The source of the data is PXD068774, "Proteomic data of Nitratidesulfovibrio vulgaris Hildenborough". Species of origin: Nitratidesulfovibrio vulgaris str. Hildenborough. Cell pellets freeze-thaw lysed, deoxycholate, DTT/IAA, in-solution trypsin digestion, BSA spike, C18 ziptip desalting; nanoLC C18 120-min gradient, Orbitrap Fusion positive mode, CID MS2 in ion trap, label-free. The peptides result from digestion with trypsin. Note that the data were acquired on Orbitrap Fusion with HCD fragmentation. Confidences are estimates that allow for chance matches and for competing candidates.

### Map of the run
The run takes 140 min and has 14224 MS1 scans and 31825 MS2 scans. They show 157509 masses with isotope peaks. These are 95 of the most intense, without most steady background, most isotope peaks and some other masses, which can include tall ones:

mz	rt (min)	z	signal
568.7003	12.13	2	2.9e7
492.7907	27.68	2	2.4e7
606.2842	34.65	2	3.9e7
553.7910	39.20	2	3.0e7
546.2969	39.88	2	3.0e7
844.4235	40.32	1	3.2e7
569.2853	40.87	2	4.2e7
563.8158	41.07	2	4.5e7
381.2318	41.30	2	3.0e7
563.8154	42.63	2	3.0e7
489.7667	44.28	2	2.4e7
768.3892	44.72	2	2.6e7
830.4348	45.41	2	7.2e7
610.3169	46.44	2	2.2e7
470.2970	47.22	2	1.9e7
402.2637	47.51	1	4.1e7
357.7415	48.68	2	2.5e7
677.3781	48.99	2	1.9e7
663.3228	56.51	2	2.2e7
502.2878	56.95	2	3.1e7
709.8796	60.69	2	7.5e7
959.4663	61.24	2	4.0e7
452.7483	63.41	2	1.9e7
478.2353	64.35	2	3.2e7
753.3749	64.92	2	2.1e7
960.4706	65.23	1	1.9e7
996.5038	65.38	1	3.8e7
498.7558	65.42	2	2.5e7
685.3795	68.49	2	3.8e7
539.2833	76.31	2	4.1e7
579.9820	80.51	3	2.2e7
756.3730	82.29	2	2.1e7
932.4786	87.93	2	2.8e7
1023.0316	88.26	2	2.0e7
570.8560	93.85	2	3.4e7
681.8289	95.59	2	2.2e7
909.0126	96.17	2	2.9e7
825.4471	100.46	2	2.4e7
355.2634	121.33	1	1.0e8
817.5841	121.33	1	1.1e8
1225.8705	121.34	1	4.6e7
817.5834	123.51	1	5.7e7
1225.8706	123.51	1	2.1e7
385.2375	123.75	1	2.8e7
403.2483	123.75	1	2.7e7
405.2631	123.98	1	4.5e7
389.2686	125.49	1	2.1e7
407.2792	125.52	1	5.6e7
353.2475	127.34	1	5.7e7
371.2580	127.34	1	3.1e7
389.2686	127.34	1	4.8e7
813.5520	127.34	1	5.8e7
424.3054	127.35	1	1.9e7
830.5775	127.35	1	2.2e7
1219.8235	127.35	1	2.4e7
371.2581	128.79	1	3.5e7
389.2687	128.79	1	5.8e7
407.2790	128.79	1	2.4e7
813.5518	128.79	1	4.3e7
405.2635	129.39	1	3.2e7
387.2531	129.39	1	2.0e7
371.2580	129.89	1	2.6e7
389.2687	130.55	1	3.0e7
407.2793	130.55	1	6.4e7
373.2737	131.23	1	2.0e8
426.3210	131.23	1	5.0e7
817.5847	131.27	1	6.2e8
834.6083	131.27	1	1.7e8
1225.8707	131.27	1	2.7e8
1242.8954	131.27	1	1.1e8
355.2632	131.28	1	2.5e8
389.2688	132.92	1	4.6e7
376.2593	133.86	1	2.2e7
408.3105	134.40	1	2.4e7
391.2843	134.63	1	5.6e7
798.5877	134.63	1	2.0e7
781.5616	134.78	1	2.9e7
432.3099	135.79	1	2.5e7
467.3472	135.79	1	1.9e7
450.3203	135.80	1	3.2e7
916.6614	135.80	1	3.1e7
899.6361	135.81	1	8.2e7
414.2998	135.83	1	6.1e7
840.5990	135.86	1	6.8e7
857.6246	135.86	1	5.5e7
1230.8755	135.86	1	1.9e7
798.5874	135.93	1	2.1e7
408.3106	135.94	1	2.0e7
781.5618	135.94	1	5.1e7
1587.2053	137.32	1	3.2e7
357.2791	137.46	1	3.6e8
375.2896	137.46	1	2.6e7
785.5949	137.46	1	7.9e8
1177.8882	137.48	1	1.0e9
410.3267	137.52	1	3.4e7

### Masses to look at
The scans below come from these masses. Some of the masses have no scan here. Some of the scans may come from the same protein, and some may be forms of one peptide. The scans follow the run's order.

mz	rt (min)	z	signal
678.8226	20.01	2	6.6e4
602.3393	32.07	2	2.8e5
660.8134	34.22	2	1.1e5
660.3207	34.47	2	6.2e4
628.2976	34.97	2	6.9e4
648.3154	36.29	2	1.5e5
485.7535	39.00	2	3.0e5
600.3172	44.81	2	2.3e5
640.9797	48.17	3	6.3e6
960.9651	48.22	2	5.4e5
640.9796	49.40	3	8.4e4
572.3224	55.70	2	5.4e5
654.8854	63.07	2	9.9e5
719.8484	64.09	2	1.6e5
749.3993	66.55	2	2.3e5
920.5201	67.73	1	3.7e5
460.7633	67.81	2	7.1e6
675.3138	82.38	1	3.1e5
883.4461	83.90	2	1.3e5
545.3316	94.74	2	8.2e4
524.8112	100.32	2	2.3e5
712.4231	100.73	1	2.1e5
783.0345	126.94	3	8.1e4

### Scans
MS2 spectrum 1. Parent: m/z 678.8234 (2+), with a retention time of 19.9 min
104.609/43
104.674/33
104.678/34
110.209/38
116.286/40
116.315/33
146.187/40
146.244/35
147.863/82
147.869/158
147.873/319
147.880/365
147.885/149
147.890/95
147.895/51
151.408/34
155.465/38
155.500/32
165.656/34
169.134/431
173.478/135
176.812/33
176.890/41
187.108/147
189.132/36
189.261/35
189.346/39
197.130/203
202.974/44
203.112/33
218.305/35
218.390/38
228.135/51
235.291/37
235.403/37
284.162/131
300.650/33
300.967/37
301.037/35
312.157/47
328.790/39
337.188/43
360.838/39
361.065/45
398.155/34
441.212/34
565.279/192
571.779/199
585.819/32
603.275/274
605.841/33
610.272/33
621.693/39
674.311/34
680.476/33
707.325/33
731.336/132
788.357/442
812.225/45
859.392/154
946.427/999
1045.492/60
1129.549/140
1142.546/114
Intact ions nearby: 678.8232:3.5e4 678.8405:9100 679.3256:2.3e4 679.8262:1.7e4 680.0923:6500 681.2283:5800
Best hit: DVPVSAGGAPDESR [0.99]
From: DUF116 domain-containing protein (DVU_3364, Q725R0)
Labelled peaks:
y5: 603.275
y6: 674.311
y7: 731.336
y8: 788.357
y9: 859.392
y10: 946.427
y11: 1045.492
y12: 1142.546
y12²⁺: 571.779
b3: 312.157
a2: 187.108
a3: 284.162
int VP-CO: 169.134
int VP: 197.130

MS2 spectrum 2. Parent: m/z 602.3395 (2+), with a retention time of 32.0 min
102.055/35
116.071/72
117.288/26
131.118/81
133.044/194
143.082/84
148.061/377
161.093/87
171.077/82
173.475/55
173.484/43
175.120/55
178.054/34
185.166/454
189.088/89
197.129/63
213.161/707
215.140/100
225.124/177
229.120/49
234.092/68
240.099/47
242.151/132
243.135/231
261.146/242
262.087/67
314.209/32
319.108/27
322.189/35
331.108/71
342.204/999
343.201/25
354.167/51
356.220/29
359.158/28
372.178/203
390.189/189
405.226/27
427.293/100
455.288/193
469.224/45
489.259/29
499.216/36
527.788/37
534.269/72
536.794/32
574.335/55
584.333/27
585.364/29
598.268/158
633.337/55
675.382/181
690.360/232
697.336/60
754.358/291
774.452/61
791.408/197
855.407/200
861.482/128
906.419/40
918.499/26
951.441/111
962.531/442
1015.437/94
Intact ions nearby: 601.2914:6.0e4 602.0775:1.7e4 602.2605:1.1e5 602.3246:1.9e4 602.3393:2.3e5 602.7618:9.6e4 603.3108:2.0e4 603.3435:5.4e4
Best hit: LQTSVTSLQAR [0.99]
From: Uncharacterized protein (DVU_1409, Q72C75)
Labelled peaks:
y1: 175.120
y5: 574.335
y6: 675.382
y7: 774.452
y8: 861.482
y9: 962.531
b2: 242.151
b3: 343.201
y10-H2O²⁺: 536.794
b2-NH3: 225.124
Probable co-eluting peptide: STC[Carbamidomethyl]TGVEM[Oxidation]FR [z=2] - b2 189.088, y2 322.189, y3 469.224, y4 598.268, y5 697.336, y6 754.358, y7 855.407, y8 1015.437

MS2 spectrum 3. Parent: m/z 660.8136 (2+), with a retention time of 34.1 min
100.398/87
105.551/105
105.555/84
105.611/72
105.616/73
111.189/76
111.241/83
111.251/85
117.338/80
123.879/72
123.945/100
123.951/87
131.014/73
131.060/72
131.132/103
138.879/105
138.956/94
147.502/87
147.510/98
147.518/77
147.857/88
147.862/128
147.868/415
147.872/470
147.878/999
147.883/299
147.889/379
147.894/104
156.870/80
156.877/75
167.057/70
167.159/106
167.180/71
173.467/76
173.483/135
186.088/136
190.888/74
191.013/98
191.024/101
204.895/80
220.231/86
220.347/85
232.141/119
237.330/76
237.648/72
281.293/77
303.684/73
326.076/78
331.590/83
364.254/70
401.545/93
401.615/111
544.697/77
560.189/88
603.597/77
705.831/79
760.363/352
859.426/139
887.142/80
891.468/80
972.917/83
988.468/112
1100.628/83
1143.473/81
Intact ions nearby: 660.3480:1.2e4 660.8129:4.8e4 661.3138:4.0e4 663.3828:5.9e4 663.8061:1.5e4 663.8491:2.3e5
Best hit: ANFEVEAVNN[Deamidated]GR [0.60] or ANFEVEAVN[Deamidated]NGR [0.10]
From: Chemotaxis protein CheV (cheV-1, Q72G07), if the peptide is right
Labelled peaks (best match):
y2: 232.141
y7: 760.363
y8: 859.426
y9: 988.468
b2: 186.088

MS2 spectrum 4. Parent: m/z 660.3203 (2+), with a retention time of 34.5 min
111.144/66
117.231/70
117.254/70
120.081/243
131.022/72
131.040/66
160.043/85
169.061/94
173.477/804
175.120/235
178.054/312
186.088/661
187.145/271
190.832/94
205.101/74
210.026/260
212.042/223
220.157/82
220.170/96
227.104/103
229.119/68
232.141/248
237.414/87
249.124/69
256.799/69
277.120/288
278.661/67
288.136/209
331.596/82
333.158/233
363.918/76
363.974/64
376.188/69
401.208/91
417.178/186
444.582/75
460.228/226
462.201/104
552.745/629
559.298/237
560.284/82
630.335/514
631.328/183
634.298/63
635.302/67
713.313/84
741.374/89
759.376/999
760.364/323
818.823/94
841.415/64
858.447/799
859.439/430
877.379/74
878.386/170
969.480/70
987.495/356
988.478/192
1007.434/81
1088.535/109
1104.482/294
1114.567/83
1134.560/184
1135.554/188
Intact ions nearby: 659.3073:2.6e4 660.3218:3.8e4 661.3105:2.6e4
Best hit: ANFEVEAVNNGR [0.99]
From: Chemotaxis protein CheV (cheV-1, Q72G07)
Labelled peaks:
y1: 175.120
y2: 232.141
y4: 460.228
y5: 559.298
y6: 630.335
y7: 759.376
y8: 858.447
y9: 987.495
y10: 1134.560
b2: 186.088
b3: 333.158
b4: 462.201
y7-H2O: 741.374
y8-NH3: 841.415
y9-H2O: 969.480
b2-NH3: 169.061
int EV: 229.119
int FE-CO: 249.124
int FE: 277.120
int FEV: 376.188
immonium F: 120.081
y10 isotope: 1135.554

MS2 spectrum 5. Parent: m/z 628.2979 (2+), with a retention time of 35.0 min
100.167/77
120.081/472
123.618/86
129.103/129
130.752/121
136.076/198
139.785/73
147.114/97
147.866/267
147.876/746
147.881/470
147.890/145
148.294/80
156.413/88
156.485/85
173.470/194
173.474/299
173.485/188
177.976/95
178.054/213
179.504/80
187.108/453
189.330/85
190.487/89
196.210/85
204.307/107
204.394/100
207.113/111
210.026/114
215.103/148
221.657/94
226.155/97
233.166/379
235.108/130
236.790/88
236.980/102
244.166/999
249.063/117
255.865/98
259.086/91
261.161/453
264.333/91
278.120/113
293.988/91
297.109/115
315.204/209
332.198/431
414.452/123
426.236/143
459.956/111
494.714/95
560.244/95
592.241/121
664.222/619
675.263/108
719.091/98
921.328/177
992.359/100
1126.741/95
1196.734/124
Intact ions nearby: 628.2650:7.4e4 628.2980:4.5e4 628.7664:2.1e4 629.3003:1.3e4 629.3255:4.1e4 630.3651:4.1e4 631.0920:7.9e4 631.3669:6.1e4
Best hit: unidentified

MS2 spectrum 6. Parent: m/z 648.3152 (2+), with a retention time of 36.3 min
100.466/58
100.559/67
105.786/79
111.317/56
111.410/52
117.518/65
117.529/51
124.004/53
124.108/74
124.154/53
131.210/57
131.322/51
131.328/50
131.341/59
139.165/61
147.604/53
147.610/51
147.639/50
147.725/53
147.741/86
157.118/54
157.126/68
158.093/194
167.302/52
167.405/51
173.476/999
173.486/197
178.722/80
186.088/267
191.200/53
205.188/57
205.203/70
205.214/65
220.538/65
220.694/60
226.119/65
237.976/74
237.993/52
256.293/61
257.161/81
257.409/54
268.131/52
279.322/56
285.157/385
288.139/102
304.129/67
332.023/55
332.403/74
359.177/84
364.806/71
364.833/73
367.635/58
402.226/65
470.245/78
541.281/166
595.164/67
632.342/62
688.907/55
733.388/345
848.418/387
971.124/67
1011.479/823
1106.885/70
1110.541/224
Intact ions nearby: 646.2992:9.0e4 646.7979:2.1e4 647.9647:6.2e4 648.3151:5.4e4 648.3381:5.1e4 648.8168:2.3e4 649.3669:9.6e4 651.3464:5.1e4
Best hit: NAVYDTGEGTLR [0.90]
From: Adenylate cyclase (DVU_1600, Q72BN5)
Labelled peaks:
y6: 632.342
y7: 733.388
y8: 848.418
y9: 1011.479
y10: 1110.541
b2: 186.088
b3: 285.157
b3-NH3: 268.131
a2: 158.093
a3: 257.161

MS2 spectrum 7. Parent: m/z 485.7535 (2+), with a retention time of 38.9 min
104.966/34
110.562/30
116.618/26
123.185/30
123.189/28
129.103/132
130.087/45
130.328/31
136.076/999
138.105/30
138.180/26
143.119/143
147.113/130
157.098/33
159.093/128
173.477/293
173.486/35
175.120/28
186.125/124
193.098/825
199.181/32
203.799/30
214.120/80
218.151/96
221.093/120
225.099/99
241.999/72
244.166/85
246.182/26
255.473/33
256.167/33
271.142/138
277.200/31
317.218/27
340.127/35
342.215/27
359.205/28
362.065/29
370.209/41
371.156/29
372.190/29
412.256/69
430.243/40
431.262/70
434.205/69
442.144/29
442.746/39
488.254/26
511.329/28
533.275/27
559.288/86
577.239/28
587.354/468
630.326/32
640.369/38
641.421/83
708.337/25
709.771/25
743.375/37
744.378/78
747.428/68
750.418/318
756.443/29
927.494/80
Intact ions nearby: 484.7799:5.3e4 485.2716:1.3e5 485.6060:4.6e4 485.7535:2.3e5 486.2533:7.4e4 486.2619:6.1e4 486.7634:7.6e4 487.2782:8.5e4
Best hit: GYYGVNVAK [0.99]
From: Chemotaxis protein CheV (cheV-1, Q72G07)
Labelled peaks:
y1: 147.113
y2: 218.151
y3: 317.218
y4: 431.262
y6: 587.354
y7: 750.418
b2: 221.093
y1-H2O: 129.103
y1-NH3: 130.087
a2: 193.098
int GV: 157.098
int VN-CO: 186.125
int VN: 214.120
int GVN: 271.142
int GVNV: 370.209
int YGVN: 434.205
immonium Y: 136.076

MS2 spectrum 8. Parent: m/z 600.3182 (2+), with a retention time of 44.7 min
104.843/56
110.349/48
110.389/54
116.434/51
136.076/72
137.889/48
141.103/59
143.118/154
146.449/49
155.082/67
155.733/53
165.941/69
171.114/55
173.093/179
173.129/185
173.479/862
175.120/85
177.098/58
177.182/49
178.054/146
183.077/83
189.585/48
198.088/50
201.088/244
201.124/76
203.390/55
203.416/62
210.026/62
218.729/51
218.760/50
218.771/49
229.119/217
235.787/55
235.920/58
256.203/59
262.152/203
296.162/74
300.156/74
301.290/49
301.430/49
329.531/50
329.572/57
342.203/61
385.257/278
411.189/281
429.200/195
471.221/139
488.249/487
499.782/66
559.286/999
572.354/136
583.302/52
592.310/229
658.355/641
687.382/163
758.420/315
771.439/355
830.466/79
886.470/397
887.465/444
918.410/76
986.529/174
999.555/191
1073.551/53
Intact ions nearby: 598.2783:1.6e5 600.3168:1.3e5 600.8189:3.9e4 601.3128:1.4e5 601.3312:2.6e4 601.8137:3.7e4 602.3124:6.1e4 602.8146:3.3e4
Best hit: EALDLVAPESR [0.99]
From: histidine kinase (DVU_0331, Q72F83)
Labelled peaks:
y1: 175.120
y2: 262.152
y4: 488.249
y5: 559.286
y6: 658.355
y7: 771.439
y8: 886.470
y9: 999.555
b2: 201.088
b4: 429.200
y4-NH3: 471.221
b2-H2O: 183.077
b3-H2O: 296.162
b4-H2O: 411.189
a2: 173.093
int VA-CO: 143.118
int VA: 171.114
int LD-CO: 201.124
int LD: 229.119
int ALD: 300.156
int LDL: 342.203
y8 isotope: 887.465

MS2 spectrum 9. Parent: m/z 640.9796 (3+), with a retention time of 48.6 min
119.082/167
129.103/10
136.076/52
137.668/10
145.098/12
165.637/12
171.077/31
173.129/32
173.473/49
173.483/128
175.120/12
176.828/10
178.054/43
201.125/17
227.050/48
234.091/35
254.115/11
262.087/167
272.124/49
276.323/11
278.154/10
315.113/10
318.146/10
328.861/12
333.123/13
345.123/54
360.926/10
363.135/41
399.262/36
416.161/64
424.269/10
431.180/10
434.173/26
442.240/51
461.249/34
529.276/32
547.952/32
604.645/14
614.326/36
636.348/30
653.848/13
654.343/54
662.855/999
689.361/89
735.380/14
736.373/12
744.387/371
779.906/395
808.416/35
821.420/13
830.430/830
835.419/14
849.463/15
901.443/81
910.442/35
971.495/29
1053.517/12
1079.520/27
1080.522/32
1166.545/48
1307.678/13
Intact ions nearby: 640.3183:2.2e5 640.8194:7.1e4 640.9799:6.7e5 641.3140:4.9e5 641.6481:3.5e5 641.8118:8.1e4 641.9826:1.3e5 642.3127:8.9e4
Best hit: TC[Carbamidomethyl]TAYPAVRPDVEATGGR [0.99]
From: ThiJ/PfpI family protein (DVU_0995, Q72DD4)
Labelled peaks:
y1: 175.120
y5: 461.249
y7: 689.361
y9: 901.443
y10²⁺: 529.276
y12²⁺: 614.326
y13²⁺: 662.855
y14²⁺: 744.387
y15²⁺: 779.906
y16²⁺: 830.430
y17²⁺: 910.442
b2: 262.087
b3: 363.135
b4: 434.173
y13-NH3: 1307.678
y13-H2O²⁺: 653.848
y13-NH3²⁺: 654.343
y14-H2O²⁺: 735.380
y16-H2O²⁺: 821.420
b3-H2O: 345.123
b4-H2O: 416.161
a2: 234.091
int C[Carbamidomethyl]TA-H2O: 315.113
int C[Carbamidomethyl]TA: 333.123
int PAVR: 424.269
int PAVRPD: 636.348
immonium Y: 136.076

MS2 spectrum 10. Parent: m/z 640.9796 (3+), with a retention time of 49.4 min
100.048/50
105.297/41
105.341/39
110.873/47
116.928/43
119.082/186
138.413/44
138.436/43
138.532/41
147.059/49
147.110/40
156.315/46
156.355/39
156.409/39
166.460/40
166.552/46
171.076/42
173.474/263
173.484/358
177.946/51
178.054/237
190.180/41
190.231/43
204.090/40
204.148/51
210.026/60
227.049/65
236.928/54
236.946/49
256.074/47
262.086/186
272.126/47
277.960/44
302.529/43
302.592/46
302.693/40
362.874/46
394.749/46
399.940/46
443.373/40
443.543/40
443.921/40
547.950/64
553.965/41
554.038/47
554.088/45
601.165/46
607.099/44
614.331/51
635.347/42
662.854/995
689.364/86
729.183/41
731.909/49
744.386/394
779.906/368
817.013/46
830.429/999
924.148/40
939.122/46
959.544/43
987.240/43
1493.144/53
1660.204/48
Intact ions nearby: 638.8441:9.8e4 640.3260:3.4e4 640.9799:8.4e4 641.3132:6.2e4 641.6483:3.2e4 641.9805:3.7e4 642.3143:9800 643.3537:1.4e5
Same precursor as scan 9. The peaks in common include that scan's b2, y7, y12²⁺, y13²⁺, y14²⁺, y15²⁺ and y16²⁺.
Best hit: TC[Carbamidomethyl]TAYPAVRPDVEATGGR [0.90]
From: ThiJ/PfpI family protein (DVU_0995, Q72DD4)
Labelled peaks:
y7: 689.364
y12²⁺: 614.331
y13²⁺: 662.854
y14²⁺: 744.386
y15²⁺: 779.906
y16²⁺: 830.429
b2: 262.086

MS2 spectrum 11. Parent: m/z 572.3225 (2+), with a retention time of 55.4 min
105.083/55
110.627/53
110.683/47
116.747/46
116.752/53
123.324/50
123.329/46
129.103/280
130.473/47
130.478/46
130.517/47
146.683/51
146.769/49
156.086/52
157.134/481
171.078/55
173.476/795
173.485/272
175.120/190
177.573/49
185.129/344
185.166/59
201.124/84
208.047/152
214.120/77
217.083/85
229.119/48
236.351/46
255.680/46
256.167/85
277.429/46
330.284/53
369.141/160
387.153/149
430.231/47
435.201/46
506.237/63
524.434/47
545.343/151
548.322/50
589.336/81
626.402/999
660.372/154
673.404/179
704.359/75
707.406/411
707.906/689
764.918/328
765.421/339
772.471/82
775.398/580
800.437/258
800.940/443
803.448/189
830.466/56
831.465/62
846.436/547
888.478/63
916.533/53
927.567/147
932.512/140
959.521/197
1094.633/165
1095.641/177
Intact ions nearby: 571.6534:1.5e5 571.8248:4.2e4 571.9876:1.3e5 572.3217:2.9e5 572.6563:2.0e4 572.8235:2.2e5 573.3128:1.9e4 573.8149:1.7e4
Best hit: ALIADDSGLIR [0.99]
From: Chemotaxis protein CheV (cheV-1, Q72G07)
Labelled peaks:
y1: 175.120
y5: 545.343
y6: 660.372
y7: 775.398
y8: 846.436
y9: 959.521
b2: 185.129
a2: 157.134

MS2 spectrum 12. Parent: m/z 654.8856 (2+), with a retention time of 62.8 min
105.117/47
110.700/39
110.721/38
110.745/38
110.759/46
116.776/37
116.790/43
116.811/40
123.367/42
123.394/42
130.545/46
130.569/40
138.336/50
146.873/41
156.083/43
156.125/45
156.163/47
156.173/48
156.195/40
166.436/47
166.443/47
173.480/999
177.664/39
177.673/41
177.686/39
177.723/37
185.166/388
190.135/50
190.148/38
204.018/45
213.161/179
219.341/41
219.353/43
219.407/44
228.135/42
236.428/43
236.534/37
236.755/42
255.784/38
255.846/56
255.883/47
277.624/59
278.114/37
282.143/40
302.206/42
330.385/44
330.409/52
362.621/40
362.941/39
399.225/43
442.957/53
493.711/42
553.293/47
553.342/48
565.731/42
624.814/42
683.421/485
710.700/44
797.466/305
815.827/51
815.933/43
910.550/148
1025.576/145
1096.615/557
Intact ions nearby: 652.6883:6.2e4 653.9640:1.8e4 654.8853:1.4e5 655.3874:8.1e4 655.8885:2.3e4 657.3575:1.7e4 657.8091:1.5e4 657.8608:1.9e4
Best hit: IVADLNPQLGLR [0.90]
From: Chemotaxis protein CheV (cheV-1, Q72G07)
Labelled peaks:
y6: 683.421
y7: 797.466
y8: 910.550
y9: 1025.576
y10: 1096.615
b2: 213.161
b4: 399.225
a2: 185.166

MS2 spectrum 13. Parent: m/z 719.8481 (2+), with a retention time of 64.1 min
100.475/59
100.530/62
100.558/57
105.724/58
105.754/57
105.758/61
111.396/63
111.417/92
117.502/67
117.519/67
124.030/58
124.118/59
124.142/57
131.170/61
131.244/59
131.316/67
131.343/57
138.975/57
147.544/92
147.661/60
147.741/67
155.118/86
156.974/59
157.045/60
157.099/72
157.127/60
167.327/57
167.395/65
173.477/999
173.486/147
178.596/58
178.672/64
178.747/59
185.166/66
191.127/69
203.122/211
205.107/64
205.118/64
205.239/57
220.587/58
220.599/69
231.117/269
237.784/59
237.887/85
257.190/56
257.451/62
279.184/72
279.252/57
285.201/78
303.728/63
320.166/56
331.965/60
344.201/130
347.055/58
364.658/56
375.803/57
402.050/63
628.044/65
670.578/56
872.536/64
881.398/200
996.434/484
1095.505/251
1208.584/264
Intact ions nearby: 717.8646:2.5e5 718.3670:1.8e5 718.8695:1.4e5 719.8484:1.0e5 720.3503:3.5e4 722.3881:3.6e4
Best hit: VMLVDDEESFVR [0.90]
From: Response regulator (DVU_2966, Q726Z0)
Labelled peaks:
y7: 881.398
y8: 996.434
y9: 1095.505
y10: 1208.584
b2: 231.117
b3: 344.201
a2: 203.122

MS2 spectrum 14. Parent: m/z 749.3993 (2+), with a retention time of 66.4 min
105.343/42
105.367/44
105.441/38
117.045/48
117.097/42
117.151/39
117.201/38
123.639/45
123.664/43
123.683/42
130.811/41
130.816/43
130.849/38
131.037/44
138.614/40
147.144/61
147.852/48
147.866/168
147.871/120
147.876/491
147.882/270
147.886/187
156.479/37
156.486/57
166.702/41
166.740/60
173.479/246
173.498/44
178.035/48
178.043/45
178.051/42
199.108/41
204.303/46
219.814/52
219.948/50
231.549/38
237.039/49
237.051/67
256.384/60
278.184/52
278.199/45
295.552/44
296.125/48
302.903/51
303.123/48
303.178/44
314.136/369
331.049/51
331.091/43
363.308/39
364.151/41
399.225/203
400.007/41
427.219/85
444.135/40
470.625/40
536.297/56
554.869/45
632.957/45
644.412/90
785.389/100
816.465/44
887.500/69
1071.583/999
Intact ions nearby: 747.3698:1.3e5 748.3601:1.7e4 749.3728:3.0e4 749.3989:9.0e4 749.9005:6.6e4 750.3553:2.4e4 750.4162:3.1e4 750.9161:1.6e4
Best hit: TPDIPSAGDAATLLR [0.90]
From: histidine kinase (DVU_0331, Q72F83)
Labelled peaks:
y6: 644.412
y8: 816.465
y9: 887.500
y11: 1071.583
y11²⁺: 536.297
b2: 199.108
b3: 314.136
b4: 427.219
b3-H2O: 296.125
a4: 399.225

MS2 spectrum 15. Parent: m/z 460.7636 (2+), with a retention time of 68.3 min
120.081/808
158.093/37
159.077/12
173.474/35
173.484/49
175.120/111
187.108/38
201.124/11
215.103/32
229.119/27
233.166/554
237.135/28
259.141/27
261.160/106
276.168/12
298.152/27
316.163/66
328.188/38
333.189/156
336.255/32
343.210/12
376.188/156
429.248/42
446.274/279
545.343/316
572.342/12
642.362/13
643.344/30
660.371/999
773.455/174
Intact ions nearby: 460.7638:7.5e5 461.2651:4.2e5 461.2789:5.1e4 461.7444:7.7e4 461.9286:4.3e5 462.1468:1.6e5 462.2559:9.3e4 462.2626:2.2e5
Best hit: FLDVLGTR [0.99]
From: ThiJ/PfpI family protein (DVU_0995, Q72DD4)
Labelled peaks:
y1: 175.120
y2: 276.168
y3: 333.189
y4: 446.274
y5: 545.343
y6: 660.371
y7: 773.455
b2: 261.160
b3: 376.188
y1-NH3: 158.093
y2-NH3: 259.141
y3-NH3: 316.163
y4-NH3: 429.248
y6-H2O: 642.362
y6-NH3: 643.344
a2: 233.166
int GT: 159.077
int DV-CO: 187.108
int LD-CO: 201.124
int DV: 215.103
int LD: 229.119
int LDV: 328.188
immonium F: 120.081

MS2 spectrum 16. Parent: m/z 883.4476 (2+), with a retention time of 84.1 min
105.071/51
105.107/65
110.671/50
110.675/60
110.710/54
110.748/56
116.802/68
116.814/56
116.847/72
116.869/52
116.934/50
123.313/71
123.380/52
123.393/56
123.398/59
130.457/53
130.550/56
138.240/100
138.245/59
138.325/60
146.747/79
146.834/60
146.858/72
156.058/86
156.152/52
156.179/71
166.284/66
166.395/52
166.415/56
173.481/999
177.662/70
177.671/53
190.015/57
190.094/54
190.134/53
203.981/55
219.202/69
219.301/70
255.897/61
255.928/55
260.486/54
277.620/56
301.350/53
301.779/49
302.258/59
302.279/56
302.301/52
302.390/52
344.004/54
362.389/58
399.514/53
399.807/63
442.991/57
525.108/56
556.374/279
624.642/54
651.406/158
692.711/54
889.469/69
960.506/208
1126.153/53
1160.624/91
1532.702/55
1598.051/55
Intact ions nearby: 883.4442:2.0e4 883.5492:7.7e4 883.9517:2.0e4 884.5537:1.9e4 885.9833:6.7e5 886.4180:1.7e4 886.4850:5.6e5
Best hit: LTDFETVAIEDAGSLGK [0.60]
From: histidine kinase (DVU_0331, Q72F83), if the peptide is right
Labelled peaks:
y9: 889.469
y10: 960.506
y12: 1160.624

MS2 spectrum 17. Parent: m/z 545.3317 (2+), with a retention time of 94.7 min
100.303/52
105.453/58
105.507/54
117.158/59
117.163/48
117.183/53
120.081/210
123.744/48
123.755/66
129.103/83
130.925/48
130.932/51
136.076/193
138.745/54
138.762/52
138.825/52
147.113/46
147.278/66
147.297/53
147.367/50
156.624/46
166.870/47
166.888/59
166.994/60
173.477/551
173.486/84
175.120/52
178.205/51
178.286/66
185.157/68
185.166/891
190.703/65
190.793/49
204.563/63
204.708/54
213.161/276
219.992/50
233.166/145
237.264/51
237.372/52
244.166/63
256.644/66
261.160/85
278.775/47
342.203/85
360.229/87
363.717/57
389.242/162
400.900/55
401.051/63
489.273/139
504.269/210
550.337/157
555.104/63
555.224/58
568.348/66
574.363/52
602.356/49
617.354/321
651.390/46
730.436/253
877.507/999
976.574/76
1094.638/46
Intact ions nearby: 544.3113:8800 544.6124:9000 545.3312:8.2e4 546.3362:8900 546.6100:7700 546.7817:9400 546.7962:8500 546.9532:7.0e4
Best hit: IVFLLDLEK [0.99]
From: Chemotaxis protein CheV (cheV-1, Q72G07)
Labelled peaks:
y1: 147.113
y3: 389.242
y4: 504.269
y5: 617.354
y6: 730.436
y7: 877.507
y8: 976.574
b2: 213.161
b3: 360.229
y1-H2O: 129.103
a2: 185.166
int FL-CO: 233.166
int FL: 261.160
int LLD: 342.203
int FLLD: 489.273
immonium F: 120.081

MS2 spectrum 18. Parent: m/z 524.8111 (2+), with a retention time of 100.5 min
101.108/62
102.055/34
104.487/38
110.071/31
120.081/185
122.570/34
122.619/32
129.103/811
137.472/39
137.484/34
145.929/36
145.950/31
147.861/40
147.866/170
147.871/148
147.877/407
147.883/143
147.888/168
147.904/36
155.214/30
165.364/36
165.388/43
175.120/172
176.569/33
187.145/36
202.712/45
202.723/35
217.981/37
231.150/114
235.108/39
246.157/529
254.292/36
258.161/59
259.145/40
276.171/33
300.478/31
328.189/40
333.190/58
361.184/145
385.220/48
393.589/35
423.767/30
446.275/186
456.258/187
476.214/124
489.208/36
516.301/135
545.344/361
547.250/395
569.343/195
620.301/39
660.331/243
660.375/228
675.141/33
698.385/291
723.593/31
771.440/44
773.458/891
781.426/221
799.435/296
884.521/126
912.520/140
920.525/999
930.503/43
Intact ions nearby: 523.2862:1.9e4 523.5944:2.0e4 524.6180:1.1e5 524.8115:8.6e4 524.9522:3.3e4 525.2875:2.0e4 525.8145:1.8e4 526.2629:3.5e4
Compared with scan 15, the neutral mass is about 128.10 Da heavier. Shared peaks include that scan's y1, y3, y4, y5 and y6.
Best hit: KFLDVLGTR [0.99]
From: ThiJ/PfpI family protein (DVU_0995, Q72DD4)
Labelled peaks:
y1: 175.120
y3: 333.190
y4: 446.275
y5: 545.344
y6: 660.375
y8: 920.525
b2: 276.171
b7: 773.458
b2-H2O: 258.161
b2-NH3: 259.145
a1: 101.108
precursor-NH3²⁺: 516.301
int LDV: 328.189
immonium F: 120.081
Probable co-eluting peptide: RVEALETLLADDAR [z=3] - y2 246.157, y3 361.184, b3 385.220, b4 456.258, y4 476.214, y5 547.250, b5 569.343, y6 660.331, b6 698.385, b7 799.435, b8 912.520

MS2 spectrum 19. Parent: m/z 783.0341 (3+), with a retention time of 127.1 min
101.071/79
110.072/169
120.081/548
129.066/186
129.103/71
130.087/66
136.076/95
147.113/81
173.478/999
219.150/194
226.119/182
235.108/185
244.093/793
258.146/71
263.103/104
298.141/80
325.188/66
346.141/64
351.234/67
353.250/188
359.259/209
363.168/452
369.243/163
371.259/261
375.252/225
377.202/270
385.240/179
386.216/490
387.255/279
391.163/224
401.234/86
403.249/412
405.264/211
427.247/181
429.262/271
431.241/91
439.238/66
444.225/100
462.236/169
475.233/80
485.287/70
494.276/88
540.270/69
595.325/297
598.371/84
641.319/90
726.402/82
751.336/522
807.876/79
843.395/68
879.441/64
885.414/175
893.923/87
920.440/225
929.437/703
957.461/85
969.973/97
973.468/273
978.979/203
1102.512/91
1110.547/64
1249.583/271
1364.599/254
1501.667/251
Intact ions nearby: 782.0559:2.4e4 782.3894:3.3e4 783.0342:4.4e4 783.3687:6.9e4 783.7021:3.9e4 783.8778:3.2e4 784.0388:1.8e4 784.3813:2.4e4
Best hit: AGDFVATAIHDFEGFQTYTEK [0.99]
From: ThiJ/PfpI family protein (DVU_0995, Q72DD4)
Labelled peaks:
y1: 147.113
y3: 377.202
y4: 540.270
y5: 641.319
y8: 973.468
y9: 1102.512
y10: 1249.583
y11: 1364.599
y12: 1501.667
y12²⁺: 751.336
y13²⁺: 807.876
y14²⁺: 843.395
y15²⁺: 893.923
y16²⁺: 929.437
y17²⁺: 978.979
b2: 129.066
b3: 244.093
b4: 391.163
y1-H2O: 129.103
y1-NH3: 130.087
y2-H2O: 258.146
y15-NH3²⁺: 885.414
y16-H2O²⁺: 920.440
y17-H2O²⁺: 969.973
a2: 101.071
a4: 363.168
int DF-CO: 235.108
int DF: 263.103
immonium H: 110.072
immonium F: 120.081
immonium Y: 136.076

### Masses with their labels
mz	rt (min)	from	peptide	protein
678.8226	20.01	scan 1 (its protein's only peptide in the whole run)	DVPVSAGGAPDESR	DUF116 domain-containing protein (Q725R0) (rests on one peptide)
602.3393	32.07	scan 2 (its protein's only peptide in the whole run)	LQTSVTSLQAR	Uncharacterized protein (Q72C75) (rests on one peptide)
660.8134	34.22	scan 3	ANFEVEAVNN[Deamidated]GR (uncertain)	cheV-1, if the peptide is right
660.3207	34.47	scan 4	ANFEVEAVNNGR	cheV-1
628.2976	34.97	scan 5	not assigned	-
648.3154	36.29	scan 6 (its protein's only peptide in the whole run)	NAVYDTGEGTLR	Adenylate cyclase (Q72BN5) (rests on one peptide)
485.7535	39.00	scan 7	GYYGVNVAK	cheV-1
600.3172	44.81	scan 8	EALDLVAPESR	histidine kinase (Q72F83)
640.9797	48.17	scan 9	TC[Carbamidomethyl]TAYPAVRPDVEATGGR	ThiJ/PfpI family protein (Q72DD4)
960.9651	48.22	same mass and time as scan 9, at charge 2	TC[Carbamidomethyl]TAYPAVRPDVEATGGR	ThiJ/PfpI family protein (Q72DD4)
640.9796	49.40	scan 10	TC[Carbamidomethyl]TAYPAVRPDVEATGGR	ThiJ/PfpI family protein (Q72DD4)
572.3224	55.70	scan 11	ALIADDSGLIR	cheV-1
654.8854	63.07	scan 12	IVADLNPQLGLR	cheV-1
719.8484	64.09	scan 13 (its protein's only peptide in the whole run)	VMLVDDEESFVR	Response regulator (Q726Z0) (rests on one peptide)
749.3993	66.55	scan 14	TPDIPSAGDAATLLR	histidine kinase (Q72F83)
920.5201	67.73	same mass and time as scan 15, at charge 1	FLDVLGTR	ThiJ/PfpI family protein (Q72DD4)
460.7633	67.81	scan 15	FLDVLGTR	ThiJ/PfpI family protein (Q72DD4)
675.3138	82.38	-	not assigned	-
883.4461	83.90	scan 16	LTDFETVAIEDAGSLGK (uncertain)	histidine kinase (Q72F83), if the peptide is right
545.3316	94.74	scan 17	IVFLLDLEK	cheV-1
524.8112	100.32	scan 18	KFLDVLGTR	ThiJ/PfpI family protein (Q72DD4)
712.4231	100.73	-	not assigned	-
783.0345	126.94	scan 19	AGDFVATAIHDFEGFQTYTEK	ThiJ/PfpI family protein (Q72DD4)

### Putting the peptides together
- Scans 4, 7, 11, 12 and 17: 5 peptides of Chemotaxis protein CheV (cheV-1, Q72G07). These scans cover residues 36-44, 151-171, 186-196 and 206-217 of its 317 residues. Scan 3 may belong here too.
- Scans 8 and 14: 2 peptides of histidine kinase (DVU_0331, Q72F83). These scans cover residues 503-517 and 621-631 of its 973 residues. Scan 16 may belong here too.
- Scans 9, 10, 15, 18 and 19: 4 peptides of ThiJ/PfpI family protein (DVU_0995, Q72DD4). These scans cover residues 42-62, 135-152 and 184-192 of its 195 residues.